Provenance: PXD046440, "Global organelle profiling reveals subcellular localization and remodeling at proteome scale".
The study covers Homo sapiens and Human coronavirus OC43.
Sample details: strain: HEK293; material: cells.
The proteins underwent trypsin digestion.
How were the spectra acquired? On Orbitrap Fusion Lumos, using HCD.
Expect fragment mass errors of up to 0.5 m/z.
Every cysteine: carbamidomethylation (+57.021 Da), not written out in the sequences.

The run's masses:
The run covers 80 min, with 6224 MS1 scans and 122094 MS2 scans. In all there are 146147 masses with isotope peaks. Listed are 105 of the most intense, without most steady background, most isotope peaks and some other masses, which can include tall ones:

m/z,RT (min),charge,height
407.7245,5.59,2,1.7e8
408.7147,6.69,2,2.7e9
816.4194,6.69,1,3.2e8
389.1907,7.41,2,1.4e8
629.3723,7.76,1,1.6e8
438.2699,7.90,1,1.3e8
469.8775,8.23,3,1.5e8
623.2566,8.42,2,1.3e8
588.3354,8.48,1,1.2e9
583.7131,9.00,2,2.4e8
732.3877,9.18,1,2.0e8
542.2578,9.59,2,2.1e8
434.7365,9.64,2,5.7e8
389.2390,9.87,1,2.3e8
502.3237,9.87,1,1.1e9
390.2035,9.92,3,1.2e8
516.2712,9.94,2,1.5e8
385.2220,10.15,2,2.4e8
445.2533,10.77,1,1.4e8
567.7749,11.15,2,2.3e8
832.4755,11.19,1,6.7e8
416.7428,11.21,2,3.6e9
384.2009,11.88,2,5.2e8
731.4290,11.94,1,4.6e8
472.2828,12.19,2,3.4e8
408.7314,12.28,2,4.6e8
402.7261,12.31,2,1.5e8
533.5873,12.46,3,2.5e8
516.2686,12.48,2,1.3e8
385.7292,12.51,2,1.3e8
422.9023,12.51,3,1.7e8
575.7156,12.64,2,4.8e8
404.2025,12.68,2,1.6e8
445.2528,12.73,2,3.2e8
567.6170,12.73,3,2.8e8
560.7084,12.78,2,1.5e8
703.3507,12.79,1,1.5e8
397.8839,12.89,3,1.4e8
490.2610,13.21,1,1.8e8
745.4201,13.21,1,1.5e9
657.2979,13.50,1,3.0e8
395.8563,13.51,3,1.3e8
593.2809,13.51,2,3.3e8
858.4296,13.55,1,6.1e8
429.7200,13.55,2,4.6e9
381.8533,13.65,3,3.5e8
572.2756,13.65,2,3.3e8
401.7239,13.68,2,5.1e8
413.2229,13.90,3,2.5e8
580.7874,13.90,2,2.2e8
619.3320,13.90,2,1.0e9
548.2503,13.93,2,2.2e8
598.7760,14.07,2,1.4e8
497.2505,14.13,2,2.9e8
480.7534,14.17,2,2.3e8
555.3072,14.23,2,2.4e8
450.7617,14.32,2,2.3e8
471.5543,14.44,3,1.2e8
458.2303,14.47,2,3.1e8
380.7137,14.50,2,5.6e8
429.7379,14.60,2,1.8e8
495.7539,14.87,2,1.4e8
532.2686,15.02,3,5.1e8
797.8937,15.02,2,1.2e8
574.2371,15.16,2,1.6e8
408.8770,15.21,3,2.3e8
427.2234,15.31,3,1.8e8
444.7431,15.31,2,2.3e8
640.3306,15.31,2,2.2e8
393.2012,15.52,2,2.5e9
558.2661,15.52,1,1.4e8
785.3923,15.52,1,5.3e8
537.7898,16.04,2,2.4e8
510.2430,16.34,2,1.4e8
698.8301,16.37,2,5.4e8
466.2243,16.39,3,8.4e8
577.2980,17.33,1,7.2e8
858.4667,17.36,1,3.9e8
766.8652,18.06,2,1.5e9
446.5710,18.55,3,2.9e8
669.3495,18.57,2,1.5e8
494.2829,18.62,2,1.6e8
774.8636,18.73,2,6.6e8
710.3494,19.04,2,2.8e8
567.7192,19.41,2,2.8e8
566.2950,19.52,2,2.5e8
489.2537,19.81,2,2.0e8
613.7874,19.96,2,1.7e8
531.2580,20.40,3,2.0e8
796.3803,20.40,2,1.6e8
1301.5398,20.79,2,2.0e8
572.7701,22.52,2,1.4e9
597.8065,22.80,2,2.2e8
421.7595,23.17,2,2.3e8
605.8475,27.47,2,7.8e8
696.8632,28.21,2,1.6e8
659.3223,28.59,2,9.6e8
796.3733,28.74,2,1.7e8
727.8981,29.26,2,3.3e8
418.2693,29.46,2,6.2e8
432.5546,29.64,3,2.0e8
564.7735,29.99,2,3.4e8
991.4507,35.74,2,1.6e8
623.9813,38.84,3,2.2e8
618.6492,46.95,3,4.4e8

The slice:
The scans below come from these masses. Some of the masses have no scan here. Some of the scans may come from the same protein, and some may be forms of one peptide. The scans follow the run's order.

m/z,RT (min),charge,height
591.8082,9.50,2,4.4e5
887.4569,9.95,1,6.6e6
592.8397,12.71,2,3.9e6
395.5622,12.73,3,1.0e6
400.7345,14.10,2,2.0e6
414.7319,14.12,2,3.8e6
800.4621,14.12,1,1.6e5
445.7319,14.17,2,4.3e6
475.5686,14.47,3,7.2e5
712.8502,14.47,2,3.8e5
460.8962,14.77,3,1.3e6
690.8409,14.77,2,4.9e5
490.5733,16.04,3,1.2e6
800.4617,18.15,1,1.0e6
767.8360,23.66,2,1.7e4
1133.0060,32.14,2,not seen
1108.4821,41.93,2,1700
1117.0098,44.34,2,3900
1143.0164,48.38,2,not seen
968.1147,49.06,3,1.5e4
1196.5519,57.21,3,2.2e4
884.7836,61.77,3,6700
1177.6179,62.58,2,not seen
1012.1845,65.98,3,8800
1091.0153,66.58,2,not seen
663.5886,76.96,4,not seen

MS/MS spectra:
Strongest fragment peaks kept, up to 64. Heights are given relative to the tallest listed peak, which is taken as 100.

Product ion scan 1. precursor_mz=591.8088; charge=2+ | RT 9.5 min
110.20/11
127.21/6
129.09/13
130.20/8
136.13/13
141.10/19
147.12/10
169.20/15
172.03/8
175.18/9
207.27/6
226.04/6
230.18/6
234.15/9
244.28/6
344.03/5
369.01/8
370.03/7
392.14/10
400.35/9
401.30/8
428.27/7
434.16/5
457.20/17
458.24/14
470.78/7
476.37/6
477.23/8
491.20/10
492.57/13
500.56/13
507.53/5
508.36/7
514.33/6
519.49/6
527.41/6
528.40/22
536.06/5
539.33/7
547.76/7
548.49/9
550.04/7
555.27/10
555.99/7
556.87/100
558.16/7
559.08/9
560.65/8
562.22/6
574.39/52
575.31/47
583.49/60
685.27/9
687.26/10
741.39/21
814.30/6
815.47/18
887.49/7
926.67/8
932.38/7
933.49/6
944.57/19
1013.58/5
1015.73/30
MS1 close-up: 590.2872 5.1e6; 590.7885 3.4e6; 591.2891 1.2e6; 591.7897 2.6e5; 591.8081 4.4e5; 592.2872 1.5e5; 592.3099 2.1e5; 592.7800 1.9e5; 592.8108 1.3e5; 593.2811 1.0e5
Candidate sequences:
#1 APAEEEVGPRK | confident, 99%
From: Calmodulin-regulated spectrin-associated protein 3 (CAMSAP3, Q9P1Y5)
What each peak is:
| m/z | ion |
|---|---|
| 129.09 | y1-H2O |
| 141.10 | a2 |
| 147.12 | y1 |
| 169.20 | b2 |
| 369.01 | b4 |
| 400.35 | y3 |
| 457.20 | y4 |
| 539.33 | y5-NH3 |
| 685.27 | y6 |
| 814.30 | y7 |

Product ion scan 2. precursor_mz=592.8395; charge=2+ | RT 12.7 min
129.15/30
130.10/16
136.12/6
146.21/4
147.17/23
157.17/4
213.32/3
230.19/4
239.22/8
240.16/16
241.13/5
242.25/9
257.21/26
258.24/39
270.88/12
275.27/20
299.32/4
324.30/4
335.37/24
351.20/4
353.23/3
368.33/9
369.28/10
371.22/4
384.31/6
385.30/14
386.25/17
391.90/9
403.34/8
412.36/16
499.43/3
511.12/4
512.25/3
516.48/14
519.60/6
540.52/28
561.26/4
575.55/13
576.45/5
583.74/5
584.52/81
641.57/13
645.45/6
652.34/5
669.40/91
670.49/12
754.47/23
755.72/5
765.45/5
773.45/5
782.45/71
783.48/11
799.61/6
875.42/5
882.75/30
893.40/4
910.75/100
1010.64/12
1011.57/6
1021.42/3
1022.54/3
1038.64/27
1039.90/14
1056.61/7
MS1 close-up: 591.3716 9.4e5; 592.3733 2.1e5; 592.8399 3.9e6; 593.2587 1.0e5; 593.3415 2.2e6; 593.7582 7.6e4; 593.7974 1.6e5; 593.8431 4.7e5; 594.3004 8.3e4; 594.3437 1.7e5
Candidate sequences:
#1 RAAIQELQQK | confident, 99%
From: Centrosomal protein of 131 kDa (CEP131, Q9UPN4)
What each peak is:
| m/z | ion |
|---|---|
| 129.15 | a1 |
| 147.17 | y1 |
| 257.21 | y2-H2O |
| 258.24 | y2-NH3 |
| 270.88 | b5^2 |
| 275.27 | y2 |
| 299.32 | b3 |
| 335.37 | b6^2 |
| 384.31 | a4 |
| 385.30 | y3-H2O |
| 386.25 | y3-NH3 |
| 391.90 | b7^2 |
| 403.34 | y3 |
| 412.36 | b4 |
| 499.43 | y4-NH3 |
| 516.48 | y4 |
| 540.52 | b5 |
| 645.45 | y5 |
| 652.34 | b6-NH3 |
| 669.40 | b6 |
| 670.49 | b6+i |
| 765.45 | b7-NH3 |
| 773.45 | y6 |
| 782.45 | b7 |
| 783.48 | b7+i |
| 910.75 | b8 |
| 1010.64 | y9-H2O or a9 |
| 1038.64 | b9 |

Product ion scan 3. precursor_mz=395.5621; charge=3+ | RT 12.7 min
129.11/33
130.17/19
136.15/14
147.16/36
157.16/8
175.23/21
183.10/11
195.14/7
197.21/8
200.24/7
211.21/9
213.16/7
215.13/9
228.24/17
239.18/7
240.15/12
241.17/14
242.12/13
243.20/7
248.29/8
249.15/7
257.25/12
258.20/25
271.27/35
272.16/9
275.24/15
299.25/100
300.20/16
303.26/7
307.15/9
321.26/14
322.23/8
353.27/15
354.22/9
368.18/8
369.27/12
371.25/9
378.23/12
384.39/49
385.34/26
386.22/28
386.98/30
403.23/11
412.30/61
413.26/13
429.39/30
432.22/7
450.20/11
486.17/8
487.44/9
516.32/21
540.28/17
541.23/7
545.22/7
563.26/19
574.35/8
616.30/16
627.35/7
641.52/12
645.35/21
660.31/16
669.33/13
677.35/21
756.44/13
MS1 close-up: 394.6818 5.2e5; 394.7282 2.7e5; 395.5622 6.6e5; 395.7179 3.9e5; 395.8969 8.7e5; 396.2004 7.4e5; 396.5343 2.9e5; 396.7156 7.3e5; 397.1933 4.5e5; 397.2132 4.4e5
Same neutral mass as scan 2, in a different charge state and at about the same time. The peaks in common include that scan's b4, b5, b6, y1, y2, y3, y4 and y5.
Candidate sequences:
#1 RAAIQELQQK | confident, 99%
From: Centrosomal protein of 131 kDa (CEP131, Q9UPN4)
What each peak is:
| m/z | ion |
|---|---|
| 129.11 | a1 or y1-H2O |
| 147.16 | y1 |
| 200.24 | a2 |
| 228.24 | b2 |
| 258.20 | y2-NH3 |
| 271.27 | a3 |
| 275.24 | y2 |
| 299.25 | b3 |
| 386.22 | y3-NH3 |
| 403.23 | y3 |
| 412.30 | b4 |
| 413.26 | b4+i |
| 516.32 | y4 |
| 540.28 | b5 |
| 541.23 | b5+i |
| 627.35 | y5-H2O |
| 645.35 | y5 |
| 669.33 | b6 |
| 756.44 | y6-NH3 |

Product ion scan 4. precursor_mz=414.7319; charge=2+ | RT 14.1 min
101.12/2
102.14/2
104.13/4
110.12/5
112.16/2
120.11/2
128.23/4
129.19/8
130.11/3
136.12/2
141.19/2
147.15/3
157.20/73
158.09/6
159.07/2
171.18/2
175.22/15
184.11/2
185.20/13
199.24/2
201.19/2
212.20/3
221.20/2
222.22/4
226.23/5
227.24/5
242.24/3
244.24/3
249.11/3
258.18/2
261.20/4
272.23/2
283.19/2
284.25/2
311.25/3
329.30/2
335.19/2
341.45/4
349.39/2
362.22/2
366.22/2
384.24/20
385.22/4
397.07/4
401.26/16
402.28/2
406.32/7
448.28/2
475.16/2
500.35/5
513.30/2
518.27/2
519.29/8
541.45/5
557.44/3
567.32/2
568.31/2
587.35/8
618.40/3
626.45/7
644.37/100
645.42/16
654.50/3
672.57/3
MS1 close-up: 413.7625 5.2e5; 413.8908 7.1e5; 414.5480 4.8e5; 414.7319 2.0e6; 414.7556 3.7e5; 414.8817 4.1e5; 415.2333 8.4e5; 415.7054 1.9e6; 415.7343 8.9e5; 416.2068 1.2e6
Candidate sequences:
#1 AIGSVPER | confident, 99%
From: Centrosomal protein of 131 kDa (CEP131, Q9UPN4)
What each peak is:
| m/z | ion |
|---|---|
| 157.20 | a2 |
| 175.22 | y1 |
| 185.20 | b2 |
| 242.24 | b3 |
| 311.25 | b4-H2O |
| 384.24 | y3-NH3 |
| 385.22 | y3-NH3+i |
| 401.26 | y3 |
| 402.28 | y3+i |
| 500.35 | y4 |
| 587.35 | y5 |
| 644.37 | y6 |
| 645.42 | y6+i |
| 654.50 | b7 |

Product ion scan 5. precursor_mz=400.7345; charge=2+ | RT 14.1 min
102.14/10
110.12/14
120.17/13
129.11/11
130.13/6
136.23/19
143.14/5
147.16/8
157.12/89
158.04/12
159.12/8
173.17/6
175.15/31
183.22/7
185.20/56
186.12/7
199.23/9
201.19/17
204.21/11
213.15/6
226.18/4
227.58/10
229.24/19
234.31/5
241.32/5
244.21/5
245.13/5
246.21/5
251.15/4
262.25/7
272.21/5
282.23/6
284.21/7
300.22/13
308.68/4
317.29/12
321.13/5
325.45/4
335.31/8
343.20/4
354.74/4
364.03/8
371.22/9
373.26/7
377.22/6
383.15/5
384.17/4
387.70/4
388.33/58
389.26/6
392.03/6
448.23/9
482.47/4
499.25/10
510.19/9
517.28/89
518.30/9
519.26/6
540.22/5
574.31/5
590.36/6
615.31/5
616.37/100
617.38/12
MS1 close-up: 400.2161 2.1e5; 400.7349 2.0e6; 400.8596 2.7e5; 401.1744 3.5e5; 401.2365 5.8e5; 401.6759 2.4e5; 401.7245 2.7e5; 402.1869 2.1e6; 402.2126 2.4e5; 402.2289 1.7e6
Candidate sequences:
#1 ALVEAAAR | confident, 99%
From: Phospholipid-transporting ATPase IF (ATP11B, Q9Y2G3)
What each peak is:
| m/z | ion |
|---|---|
| 157.12 | a2 or y1-H2O |
| 175.15 | y1 |
| 185.20 | b2 |
| 229.24 | y2-NH3 |
| 246.21 | y2 |
| 284.21 | b3 |
| 300.22 | y3-NH3 |
| 317.29 | y3 |
| 371.22 | y4-NH3 |
| 388.33 | y4 |
| 389.26 | y4+i |
| 517.28 | y5 |
| 518.30 | y5+i |
| 616.37 | y6 |
| 617.38 | y6+i |

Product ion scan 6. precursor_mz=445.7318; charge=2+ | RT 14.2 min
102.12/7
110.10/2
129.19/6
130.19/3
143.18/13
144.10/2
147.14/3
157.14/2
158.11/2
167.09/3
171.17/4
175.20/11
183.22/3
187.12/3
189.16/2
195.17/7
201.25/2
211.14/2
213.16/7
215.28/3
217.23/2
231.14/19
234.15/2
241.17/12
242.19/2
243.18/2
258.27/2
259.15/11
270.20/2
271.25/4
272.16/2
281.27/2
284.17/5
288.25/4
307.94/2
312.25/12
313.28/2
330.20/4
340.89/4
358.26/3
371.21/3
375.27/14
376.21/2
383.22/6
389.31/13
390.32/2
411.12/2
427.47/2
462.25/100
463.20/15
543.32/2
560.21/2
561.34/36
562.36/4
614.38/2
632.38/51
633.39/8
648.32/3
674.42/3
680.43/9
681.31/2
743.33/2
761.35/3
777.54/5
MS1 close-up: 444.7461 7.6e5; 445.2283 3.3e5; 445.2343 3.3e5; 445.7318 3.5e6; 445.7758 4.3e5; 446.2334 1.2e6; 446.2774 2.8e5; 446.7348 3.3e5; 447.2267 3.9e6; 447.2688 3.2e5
Candidate sequences:
#1 EEAVSSLR | confident, 99%
From: Centrosomal protein of 131 kDa (CEP131, Q9UPN4)
What each peak is:
| m/z | ion |
|---|---|
| 102.12 | a1 |
| 175.20 | y1 |
| 231.14 | a2 |
| 241.17 | b2-H2O |
| 259.15 | b2 |
| 270.20 | y2-H2O |
| 271.25 | y2-NH3 |
| 288.25 | y2 |
| 312.25 | b3-H2O |
| 330.20 | b3 |
| 358.26 | y3-NH3 |
| 375.27 | y3 |
| 376.21 | y3+i |
| 462.25 | y4 |
| 463.20 | y4+i |
| 543.32 | y5-H2O |
| 561.34 | y5 |
| 562.36 | y5+i |
| 632.38 | y6 |
| 633.39 | y6+i |
| 761.35 | y7 |

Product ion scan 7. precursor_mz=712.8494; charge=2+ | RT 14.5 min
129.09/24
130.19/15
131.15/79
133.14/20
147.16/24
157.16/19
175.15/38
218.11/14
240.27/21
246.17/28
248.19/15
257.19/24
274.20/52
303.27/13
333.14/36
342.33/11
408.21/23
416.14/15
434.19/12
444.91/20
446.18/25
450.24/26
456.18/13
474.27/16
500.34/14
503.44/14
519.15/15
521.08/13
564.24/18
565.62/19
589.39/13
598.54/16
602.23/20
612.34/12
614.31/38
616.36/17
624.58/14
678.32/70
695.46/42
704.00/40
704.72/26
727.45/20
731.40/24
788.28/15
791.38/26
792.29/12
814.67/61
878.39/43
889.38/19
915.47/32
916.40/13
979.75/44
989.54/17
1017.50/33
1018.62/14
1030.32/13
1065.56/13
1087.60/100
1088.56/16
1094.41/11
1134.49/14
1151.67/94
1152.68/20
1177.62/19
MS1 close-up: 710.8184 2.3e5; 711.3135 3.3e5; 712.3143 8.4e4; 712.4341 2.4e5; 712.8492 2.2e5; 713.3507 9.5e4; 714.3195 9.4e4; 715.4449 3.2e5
Candidate sequences:
#1 RFGIQEGTQCTK | confident, 99%
From: Collectin-12 (COLEC12, Q5KU26)
What each peak is:
| m/z | ion |
|---|---|
| 129.09 | a1 or y1-H2O |
| 147.16 | y1 |
| 248.19 | y2 |
| 333.14 | a3 |
| 408.21 | y3 |
| 446.18 | a4 |
| 456.18 | b4-H2O |
| 474.27 | b4 |
| 519.15 | y4-NH3 |
| 602.23 | b5 |
| 704.00 | p-H2O^2 |
| 731.40 | b6 |
| 788.28 | b7 |
| 889.38 | b8 |
| 1017.50 | b9 |
| 1018.62 | b9+i |
| 1177.62 | b10 |

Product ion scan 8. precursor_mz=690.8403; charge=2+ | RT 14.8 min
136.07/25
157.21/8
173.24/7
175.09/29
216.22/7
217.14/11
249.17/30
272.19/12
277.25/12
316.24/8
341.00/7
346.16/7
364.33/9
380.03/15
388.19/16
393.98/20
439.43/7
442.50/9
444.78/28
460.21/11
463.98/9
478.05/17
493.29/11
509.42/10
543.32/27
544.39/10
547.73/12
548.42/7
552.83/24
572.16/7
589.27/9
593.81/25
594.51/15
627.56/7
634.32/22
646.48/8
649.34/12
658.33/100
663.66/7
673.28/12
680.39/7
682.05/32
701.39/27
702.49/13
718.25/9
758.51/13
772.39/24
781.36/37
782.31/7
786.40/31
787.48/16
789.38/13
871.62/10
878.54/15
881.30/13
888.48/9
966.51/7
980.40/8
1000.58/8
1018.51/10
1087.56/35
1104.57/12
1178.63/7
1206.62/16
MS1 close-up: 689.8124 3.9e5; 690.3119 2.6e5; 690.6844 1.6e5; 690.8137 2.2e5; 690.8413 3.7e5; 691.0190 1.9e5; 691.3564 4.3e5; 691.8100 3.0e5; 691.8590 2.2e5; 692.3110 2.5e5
Candidate sequences:
#1 LYSEVAEERER | confident, 99%
From: Centrosomal protein of 131 kDa (CEP131, Q9UPN4)
What each peak is:
| m/z | ion |
|---|---|
| 136.07 | Imm-Y |
| 157.21 | y1-H2O |
| 175.09 | y1 |
| 249.17 | a2 |
| 277.25 | b2 |
| 346.16 | b3-H2O |
| 364.33 | b3 |
| 444.78 | y7^2 |
| 460.21 | y3 |
| 493.29 | b4 |
| 509.42 | y8^2 |
| 552.83 | y9^2 |
| 572.16 | y4-NH3 |
| 589.27 | y4 |
| 634.32 | y10^2 |
| 682.05 | p-H2O^2 |
| 701.39 | y5-NH3 |
| 702.49 | y5-NH3+i |
| 718.25 | y5 |
| 772.39 | y6-NH3 |
| 789.38 | y6 |
| 888.48 | y7 |
| 1000.58 | y8-NH3 |
| 1087.56 | y9-NH3 |
| 1104.57 | y9 |
| 1178.63 | a10 |
| 1206.62 | b10 |

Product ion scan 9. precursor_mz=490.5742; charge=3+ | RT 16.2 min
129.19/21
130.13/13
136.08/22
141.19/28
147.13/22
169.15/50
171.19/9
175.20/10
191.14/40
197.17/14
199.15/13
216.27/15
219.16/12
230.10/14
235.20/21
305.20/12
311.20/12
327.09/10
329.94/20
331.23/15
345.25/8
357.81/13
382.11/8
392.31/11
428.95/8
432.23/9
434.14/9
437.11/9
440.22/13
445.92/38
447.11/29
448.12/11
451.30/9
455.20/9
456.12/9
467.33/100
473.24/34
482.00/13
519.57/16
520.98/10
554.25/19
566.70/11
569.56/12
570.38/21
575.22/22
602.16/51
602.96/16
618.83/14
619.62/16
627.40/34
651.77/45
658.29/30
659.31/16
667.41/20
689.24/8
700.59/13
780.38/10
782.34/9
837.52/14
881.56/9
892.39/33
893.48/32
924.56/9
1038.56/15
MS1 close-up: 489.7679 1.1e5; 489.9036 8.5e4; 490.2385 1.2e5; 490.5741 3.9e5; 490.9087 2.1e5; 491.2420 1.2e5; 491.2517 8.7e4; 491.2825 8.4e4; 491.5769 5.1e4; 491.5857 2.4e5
Candidate sequences:
#1 APVYM(+15.99)PHPETPSK | confident, 99%
From: Calmodulin-regulated spectrin-associated protein 3 (CAMSAP3, Q9P1Y5)
What each peak is:
| m/z | ion |
|---|---|
| 136.08 | Imm-Y |
| 147.13 | y1 |
| 169.15 | b2 |
| 329.94 | y6^2 |
| 331.23 | y3 |
| 432.23 | y4 |
| 455.20 | b8^2 |
| 467.33 | y12^3 |
| 570.38 | b10^2 |
| 602.16 | y10^2 |
| 618.83 | b11^2 |
| 651.77 | y11^2 |
| 658.29 | y6 |
| 659.31 | y6+i |
| 892.39 | y8 |
| 1038.56 | b9 |

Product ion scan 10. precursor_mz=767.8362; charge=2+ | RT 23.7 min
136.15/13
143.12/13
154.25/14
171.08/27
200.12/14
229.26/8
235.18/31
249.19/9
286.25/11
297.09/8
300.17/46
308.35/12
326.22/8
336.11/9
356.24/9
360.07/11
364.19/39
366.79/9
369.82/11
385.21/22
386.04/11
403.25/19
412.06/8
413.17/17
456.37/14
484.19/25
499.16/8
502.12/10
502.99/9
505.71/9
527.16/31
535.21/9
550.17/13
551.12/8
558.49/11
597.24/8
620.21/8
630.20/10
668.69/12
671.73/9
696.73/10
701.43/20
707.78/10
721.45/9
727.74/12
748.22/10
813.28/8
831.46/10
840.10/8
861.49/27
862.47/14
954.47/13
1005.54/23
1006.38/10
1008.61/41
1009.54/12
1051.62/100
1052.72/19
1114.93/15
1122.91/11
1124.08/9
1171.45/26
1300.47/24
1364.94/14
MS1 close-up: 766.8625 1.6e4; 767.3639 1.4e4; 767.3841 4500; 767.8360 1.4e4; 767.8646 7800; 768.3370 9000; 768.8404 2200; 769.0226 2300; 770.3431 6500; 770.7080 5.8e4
Candidate sequences:
#1 SM(+15.99)EYFCAQVQQK | confident, 99%
From: Isoform 3 of CLIP-associating protein 2 (CLASP2, O75122-3)
What each peak is:
| m/z | ion |
|---|---|
| 136.15 | Imm-Y |
| 235.18 | b2 |
| 336.11 | a3 |
| 364.19 | b3 |
| 385.21 | y3-H2O |
| 403.25 | y3 |
| 484.19 | y4-H2O |
| 499.16 | a4 |
| 502.12 | y4 |
| 527.16 | b4 |
| 630.20 | y5 |
| 701.43 | y6 |
| 861.49 | y7 |
| 862.47 | y7+i |
| 1008.61 | y8 |
| 1009.54 | y8+i |
| 1171.45 | y9 |
| 1300.47 | y10 |

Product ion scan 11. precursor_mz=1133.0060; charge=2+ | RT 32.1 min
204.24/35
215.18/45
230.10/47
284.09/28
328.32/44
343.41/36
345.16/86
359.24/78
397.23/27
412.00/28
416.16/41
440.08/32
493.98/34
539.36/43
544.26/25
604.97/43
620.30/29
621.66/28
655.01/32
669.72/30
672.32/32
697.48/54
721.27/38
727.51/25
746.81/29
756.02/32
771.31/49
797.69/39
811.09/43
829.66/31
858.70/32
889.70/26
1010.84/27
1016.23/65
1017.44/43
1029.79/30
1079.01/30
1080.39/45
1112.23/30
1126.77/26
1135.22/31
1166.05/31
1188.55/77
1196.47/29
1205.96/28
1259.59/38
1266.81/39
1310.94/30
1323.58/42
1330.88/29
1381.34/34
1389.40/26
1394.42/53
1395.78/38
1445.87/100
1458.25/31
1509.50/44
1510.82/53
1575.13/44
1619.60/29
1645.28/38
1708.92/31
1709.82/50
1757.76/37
Candidate sequences:
#1 TQDVLAQDAAGDNLEM(+15.99)M(+15.99)APSR | probable, 90%
From: Centrosomal protein of 131 kDa (CEP131, Q9UPN4)
What each peak is:
| m/z | ion |
|---|---|
| 230.10 | b2 |
| 345.16 | b3 |
| 359.24 | y3 |
| 539.36 | b5-H2O |
| 1080.39 | y9 |
| 1323.58 | y12 |
| 1394.42 | y13 |
| 1509.50 | y14 |
| 1619.60 | y15-H2O |
| 1708.92 | y16 |

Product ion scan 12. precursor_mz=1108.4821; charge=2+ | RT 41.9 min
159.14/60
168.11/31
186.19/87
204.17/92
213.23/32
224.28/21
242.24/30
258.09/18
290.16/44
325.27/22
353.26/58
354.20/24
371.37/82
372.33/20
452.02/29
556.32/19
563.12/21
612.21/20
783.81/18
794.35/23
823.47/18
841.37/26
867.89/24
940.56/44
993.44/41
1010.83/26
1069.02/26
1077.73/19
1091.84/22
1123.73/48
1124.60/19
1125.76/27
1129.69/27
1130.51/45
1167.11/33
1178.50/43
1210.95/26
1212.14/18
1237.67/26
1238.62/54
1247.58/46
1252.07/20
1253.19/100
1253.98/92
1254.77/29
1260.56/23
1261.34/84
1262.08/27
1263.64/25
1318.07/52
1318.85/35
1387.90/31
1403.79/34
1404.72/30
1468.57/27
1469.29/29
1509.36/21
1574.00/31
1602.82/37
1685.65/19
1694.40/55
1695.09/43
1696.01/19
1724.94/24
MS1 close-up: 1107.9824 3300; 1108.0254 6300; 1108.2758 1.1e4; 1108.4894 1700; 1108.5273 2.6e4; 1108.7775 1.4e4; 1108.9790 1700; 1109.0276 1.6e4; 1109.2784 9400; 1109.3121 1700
Candidate sequences:
#1 YAWASEEDDASSLTADNLEK as its M+1 isotope | possible, 45%
From: a variant or close relative of Centrosomal protein of 131 kDa (CEP131, Q9UPN4), if the peptide is right
What each peak is:
| m/z | ion |
|---|---|
| 159.14 | Imm-W |
| 258.09 | y2-H2O |
| 1077.73 | y10 |
| 1263.64 | y12 |

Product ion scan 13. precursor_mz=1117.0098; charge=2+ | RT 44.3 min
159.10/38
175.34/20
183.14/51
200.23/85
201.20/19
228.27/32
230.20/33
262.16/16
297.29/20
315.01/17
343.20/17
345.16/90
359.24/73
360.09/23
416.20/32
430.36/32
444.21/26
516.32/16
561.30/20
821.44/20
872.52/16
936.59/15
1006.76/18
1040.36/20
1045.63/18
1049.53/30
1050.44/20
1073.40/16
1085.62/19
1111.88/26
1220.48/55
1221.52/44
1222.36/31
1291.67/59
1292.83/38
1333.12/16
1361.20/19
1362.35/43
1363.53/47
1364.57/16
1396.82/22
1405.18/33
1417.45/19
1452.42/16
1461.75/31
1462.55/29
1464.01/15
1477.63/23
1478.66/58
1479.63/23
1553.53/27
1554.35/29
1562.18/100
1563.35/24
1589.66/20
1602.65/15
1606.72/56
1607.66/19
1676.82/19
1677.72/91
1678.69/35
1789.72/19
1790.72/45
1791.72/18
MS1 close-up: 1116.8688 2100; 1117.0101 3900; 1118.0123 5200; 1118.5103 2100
Against scan 11, this peptide measures about 31.99 Da lighter. The peaks in common include scan 11's b2, b3 and y3. Moved by the same mass: scan 11's y12 to 1291.67, y13 to 1362.35, y14 to 1477.63, y16 to 1676.82.
Candidate sequences:
#1 TQDVLAQDAAGDNLEMMAPSR | confident, 99%
From: Centrosomal protein of 131 kDa (CEP131, Q9UPN4)
What each peak is:
| m/z | ion |
|---|---|
| 175.34 | y1 |
| 230.20 | b2 |
| 262.16 | y2 |
| 345.16 | b3 |
| 359.24 | y3 |
| 360.09 | y3+i |
| 416.20 | a4 |
| 430.36 | y4 |
| 444.21 | b4 |
| 561.30 | y5 |
| 821.44 | y7 |
| 1220.48 | y11 |
| 1221.52 | y11+i |
| 1291.67 | y12 |
| 1292.83 | y12+i |
| 1362.35 | y13 |
| 1477.63 | y14 |
| 1676.82 | y16 |
| 1789.72 | y17 |

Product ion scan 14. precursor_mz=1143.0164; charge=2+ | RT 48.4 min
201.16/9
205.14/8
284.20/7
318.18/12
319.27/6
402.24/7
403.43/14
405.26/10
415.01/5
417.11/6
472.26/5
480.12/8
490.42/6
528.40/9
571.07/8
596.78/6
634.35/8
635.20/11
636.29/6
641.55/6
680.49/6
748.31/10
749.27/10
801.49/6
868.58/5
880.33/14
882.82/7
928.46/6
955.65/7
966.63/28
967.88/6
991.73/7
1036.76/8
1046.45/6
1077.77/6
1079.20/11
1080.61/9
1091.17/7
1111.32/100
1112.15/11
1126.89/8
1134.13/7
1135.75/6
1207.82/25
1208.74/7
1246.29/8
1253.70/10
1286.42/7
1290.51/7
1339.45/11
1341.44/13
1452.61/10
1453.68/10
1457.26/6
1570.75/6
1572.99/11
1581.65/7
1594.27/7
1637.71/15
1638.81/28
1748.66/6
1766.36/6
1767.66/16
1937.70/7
Candidate sequences:
#1 SIM(+15.99)GLEGEDEGAISMLSDN(+0.98)TAK | likely, 80%
From: Sec1 family domain-containing protein 1 (SCFD1, Q8WVM8), if the peptide is right
What each peak is:
| m/z | ion |
|---|---|
| 201.16 | b2 |
| 405.26 | b4 |
| 417.11 | y4-NH3 |
| 490.42 | a5 |
| 880.33 | y8 |
| 1080.61 | y10 |
| 1134.13 | p-H2O^2 |
| 1290.51 | a13 |
| 1452.61 | y14 |
| 1453.68 | y14+i |
| 1581.65 | y15 |
| 1638.81 | y16 |
| 1767.66 | y17 |
| 1937.70 | y19 |

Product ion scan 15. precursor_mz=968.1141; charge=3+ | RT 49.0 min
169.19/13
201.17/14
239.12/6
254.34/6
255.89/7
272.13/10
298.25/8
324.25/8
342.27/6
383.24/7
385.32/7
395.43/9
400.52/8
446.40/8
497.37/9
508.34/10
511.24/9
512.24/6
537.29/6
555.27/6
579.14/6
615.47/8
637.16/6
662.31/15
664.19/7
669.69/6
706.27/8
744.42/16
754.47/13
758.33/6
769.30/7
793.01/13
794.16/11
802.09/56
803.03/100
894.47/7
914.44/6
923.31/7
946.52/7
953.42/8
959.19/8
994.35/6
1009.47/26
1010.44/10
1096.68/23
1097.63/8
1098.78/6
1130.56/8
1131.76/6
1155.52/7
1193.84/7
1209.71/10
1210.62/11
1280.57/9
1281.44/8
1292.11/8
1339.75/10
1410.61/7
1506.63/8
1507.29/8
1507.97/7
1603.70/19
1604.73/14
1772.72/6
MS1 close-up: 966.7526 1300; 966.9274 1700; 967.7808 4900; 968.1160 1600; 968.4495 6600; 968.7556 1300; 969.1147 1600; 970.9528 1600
Candidate sequences: no confident match

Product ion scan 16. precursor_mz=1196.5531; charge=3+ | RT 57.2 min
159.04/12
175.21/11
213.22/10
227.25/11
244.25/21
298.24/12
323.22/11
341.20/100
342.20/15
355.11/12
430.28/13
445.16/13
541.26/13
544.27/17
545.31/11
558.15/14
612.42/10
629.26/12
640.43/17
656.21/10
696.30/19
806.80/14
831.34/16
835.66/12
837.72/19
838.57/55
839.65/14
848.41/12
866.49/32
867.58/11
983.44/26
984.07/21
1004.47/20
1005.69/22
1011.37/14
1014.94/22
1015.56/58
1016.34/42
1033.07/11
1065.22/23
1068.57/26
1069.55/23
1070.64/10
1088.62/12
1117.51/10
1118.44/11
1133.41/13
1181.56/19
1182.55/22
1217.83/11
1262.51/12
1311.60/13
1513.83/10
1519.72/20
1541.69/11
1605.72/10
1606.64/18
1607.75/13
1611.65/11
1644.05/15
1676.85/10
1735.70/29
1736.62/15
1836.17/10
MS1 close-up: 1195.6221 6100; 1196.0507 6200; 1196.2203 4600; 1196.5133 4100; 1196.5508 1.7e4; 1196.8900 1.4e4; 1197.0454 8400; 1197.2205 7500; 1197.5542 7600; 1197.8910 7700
Candidate sequences:
#1 SGQDQLDSQQEGWVPEAGPGPLELGSEVSTSVM(+15.99)R as its M+1 isotope | unlikely, 20%
#2 SGQDQLDSQQ(+0.98)EGWVPEAGPGPLELGSEVSTSVM(+15.99)R | unlikely, 15%
#3 SGQDQLDSQ(+0.98)QEGWVPEAGPGPLELGSEVSTSVM(+15.99)R | unlikely, 15%
From: Centrosomal protein of 131 kDa (CEP131, Q9UPN4), if the peptide is right
What each peak is (first sequence):
| m/z | ion |
|---|---|
| 159.04 | Imm-W |
| 175.21 | y1 |
| 629.26 | b6 |
| 696.30 | y6 |
| 831.34 | b8 |
| 866.49 | y17^2 |
| 1005.69 | b19^2 |
| 1011.37 | y9 |
| 1014.94 | y20^2 |
| 1068.57 | y10 |
| 1181.56 | y11 |
| 1541.69 | b14-NH3 |

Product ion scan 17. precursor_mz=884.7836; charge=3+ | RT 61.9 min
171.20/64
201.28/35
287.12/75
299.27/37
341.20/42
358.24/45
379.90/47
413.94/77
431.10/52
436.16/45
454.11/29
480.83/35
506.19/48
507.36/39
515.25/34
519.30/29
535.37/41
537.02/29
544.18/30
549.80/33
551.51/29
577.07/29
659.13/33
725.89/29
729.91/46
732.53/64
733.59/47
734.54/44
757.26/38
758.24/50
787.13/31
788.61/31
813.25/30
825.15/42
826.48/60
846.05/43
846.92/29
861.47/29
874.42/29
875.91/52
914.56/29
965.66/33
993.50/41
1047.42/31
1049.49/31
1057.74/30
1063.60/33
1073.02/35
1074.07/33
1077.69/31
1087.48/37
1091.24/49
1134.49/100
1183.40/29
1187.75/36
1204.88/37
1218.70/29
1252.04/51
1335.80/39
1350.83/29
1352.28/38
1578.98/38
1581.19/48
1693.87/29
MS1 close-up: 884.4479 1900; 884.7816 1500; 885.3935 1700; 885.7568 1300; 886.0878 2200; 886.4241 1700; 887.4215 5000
Candidate sequences: no peptide assigned

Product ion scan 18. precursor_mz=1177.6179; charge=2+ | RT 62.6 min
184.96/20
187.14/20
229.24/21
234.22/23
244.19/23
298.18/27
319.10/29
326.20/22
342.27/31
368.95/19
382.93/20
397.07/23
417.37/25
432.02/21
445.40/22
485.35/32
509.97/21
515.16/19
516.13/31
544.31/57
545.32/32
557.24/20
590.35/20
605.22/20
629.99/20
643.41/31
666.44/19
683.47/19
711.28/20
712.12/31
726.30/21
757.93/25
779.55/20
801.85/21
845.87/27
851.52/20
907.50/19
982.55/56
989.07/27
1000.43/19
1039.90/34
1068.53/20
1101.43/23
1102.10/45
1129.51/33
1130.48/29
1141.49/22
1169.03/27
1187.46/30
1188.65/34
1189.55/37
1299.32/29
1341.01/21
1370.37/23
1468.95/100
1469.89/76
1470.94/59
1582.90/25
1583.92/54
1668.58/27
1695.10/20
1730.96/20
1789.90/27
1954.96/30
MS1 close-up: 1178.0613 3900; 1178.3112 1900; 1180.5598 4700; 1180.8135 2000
Candidate sequences: unknown

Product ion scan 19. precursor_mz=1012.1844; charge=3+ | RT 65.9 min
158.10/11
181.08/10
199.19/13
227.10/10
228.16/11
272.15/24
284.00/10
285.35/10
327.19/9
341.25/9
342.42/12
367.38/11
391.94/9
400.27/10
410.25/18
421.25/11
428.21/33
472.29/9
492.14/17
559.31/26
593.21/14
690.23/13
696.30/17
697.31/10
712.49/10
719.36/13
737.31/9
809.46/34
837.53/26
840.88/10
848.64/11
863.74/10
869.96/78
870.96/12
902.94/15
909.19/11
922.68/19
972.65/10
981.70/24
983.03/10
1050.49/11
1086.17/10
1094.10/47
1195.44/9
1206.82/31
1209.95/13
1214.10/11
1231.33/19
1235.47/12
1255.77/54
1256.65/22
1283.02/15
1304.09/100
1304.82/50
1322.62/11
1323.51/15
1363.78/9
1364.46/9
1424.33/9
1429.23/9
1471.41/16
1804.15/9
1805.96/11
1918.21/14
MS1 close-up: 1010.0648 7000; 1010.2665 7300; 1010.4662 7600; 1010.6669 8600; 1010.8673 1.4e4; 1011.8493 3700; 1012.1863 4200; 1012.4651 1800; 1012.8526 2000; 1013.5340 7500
Candidate sequences:
#1 TPTQPPPEPGDLPTIEEALQ(+0.98)IIHSAEPR | possible, 55%
From: Calmodulin-regulated spectrin-associated protein 3 (CAMSAP3, Q9P1Y5), if the peptide is right
What each peak is:
| m/z | ion |
|---|---|
| 158.10 | y1-NH3 |
| 181.08 | b2-H2O |
| 199.19 | b2 |
| 272.15 | y2 |
| 400.27 | a4 |
| 410.25 | b4-H2O |
| 428.21 | b4 |
| 472.29 | y4 |
| 559.31 | y5 |
| 696.30 | y6 |
| 719.36 | b7 |
| 809.46 | y7 |
| 837.53 | y23^3 |
| 869.96 | y24^3 |
| 902.94 | y16^2 |
| 922.68 | y8 |
| 1094.10 | y20^2 |
| 1206.82 | y22^2 |
| 1255.77 | y23^2 |
| 1304.09 | y24^2 |

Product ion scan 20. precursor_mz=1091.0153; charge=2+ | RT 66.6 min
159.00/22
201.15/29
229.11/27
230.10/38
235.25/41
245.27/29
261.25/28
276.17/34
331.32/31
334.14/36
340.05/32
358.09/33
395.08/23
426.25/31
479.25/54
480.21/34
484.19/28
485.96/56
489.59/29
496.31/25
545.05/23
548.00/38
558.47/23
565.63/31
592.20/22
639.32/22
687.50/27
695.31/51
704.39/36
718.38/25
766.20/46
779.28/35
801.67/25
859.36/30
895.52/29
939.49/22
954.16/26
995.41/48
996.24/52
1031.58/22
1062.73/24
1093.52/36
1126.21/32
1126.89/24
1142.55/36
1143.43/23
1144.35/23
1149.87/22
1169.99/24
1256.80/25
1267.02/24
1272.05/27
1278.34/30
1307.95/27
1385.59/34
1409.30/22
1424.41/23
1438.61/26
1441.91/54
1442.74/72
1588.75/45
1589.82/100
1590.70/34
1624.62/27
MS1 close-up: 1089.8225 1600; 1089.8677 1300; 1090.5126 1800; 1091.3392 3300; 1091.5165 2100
Candidate sequences:
#1 YAEDIFGELFTQ(+0.98)ANTFASR | possible, 50%
#2 YAEDIFGELFTQANTFASR as its M+1 isotope | possible, 45%
The 1 Da shift has two readings: isotope or deamidation.
From: Actin-binding protein WASF2 (WASF2, Q9Y6W5)
What each peak is (first sequence):
| m/z | ion |
|---|---|
| 235.25 | b2 |
| 479.25 | b4 |
| 592.20 | b5 |
| 695.31 | y6 |
| 766.20 | y7 |
| 895.52 | y8 |
| 996.24 | y9 |
| 1256.80 | y11 |
| 1385.59 | y12 |
| 1442.74 | y13 |
| 1589.82 | y14 |
| 1590.70 | y14+i |

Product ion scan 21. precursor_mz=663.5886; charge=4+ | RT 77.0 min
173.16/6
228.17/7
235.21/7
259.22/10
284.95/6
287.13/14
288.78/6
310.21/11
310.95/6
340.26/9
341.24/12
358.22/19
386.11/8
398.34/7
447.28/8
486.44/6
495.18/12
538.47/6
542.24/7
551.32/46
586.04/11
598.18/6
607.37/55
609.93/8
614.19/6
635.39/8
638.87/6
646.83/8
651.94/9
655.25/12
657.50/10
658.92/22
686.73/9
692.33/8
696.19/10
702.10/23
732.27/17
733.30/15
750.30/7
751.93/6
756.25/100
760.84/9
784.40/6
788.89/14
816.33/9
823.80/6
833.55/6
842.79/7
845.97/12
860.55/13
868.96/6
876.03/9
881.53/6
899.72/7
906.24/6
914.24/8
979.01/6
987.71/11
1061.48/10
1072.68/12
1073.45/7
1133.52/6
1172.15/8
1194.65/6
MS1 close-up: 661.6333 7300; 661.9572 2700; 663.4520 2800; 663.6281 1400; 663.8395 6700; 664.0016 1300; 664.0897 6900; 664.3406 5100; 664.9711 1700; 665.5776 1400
Candidate sequences:
#1 GDNVYEFHLEFLDLVKPEPVYK | confident, 99%
From: Very-long-chain (3R)-3-hydroxyacyl-CoA dehydratase 3 (HACD3, Q9P035)
What each peak is:
| m/z | ion |
|---|---|
| 173.16 | b2 |
| 259.22 | a3 |
| 287.13 | b3 |
| 310.21 | y2 |
| 358.22 | a4 |
| 386.11 | b4 |
| 538.47 | b9^2 |
| 635.39 | y5 |
| 702.10 | y17^3 |
| 756.25 | y18^3 |
| 788.89 | y13^2 |
| 845.97 | y14^2 |
| 860.55 | y7 |
| 914.24 | y15^2 |
| 987.71 | y16^2 |
| 1072.68 | y9 |

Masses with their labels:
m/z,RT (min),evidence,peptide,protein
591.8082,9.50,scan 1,APAEEEVGPRK,CAMSAP3
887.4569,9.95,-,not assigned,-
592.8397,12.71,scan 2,RAAIQELQQK,CEP131
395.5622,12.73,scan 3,RAAIQELQQK,CEP131
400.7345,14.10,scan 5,ALVEAAAR,ATP11B
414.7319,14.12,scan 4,AIGSVPER,CEP131
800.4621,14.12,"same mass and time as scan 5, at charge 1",ALVEAAAR,ATP11B
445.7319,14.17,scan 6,EEAVSSLR,CEP131
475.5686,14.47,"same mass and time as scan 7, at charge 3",RFGIQEGTQCTK,COLEC12
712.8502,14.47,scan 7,RFGIQEGTQCTK,COLEC12
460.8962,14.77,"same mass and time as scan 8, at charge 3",LYSEVAEERER,CEP131
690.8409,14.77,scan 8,LYSEVAEERER,CEP131
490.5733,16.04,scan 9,APVYM(+15.99)PHPETPSK,CAMSAP3
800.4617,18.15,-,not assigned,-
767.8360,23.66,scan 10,SM(+15.99)EYFCAQVQQK,CLASP2
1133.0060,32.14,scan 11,TQDVLAQDAAGDNLEM(+15.99)M(+15.99)APSR,CEP131
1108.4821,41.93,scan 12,YAWASEEDDASSLTADNLEK as its M+1 isotope (only a guess),"a variant or close relative of CEP131, if the peptide is right"
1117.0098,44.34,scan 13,TQDVLAQDAAGDNLEMMAPSR,CEP131
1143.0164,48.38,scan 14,SIM(+15.99)GLEGEDEGAISMLSDN(+0.98)TAK (uncertain),"SCFD1, if the peptide is right"
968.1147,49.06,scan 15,not assigned,-
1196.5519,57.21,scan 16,SGQDQLDSQQEGWVPEAGPGPLELGSEVSTSVM(+15.99)R as its M+1 isotope (only a guess),"CEP131, if the peptide is right"
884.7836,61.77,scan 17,not assigned,-
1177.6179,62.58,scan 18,not assigned,-
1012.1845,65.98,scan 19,TPTQPPPEPGDLPTIEEALQ(+0.98)IIHSAEPR (uncertain),"CAMSAP3, if the peptide is right"
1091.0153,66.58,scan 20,YAEDIFGELFTQ(+0.98)ANTFASR (uncertain),WASF2
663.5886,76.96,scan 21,GDNVYEFHLEFLDLVKPEPVYK,HACD3

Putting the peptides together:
- Scans 1 and 9: 2 peptides of Calmodulin-regulated spectrin-associated protein 3 (CAMSAP3, Q9P1Y5). These scans cover residues 516-528 and 964-974 of its 1249 residues. Scan 19 may belong here too.
- Scans 2, 3, 4, 6, 8, 11 and 13: 5 peptides of Centrosomal protein of 131 kDa (CEP131, Q9UPN4). These scans cover residues 6-13, 337-346, 428-448, 796-806 and 1048-1055 of its 1083 residues. Scans 12 and 16 may belong here too.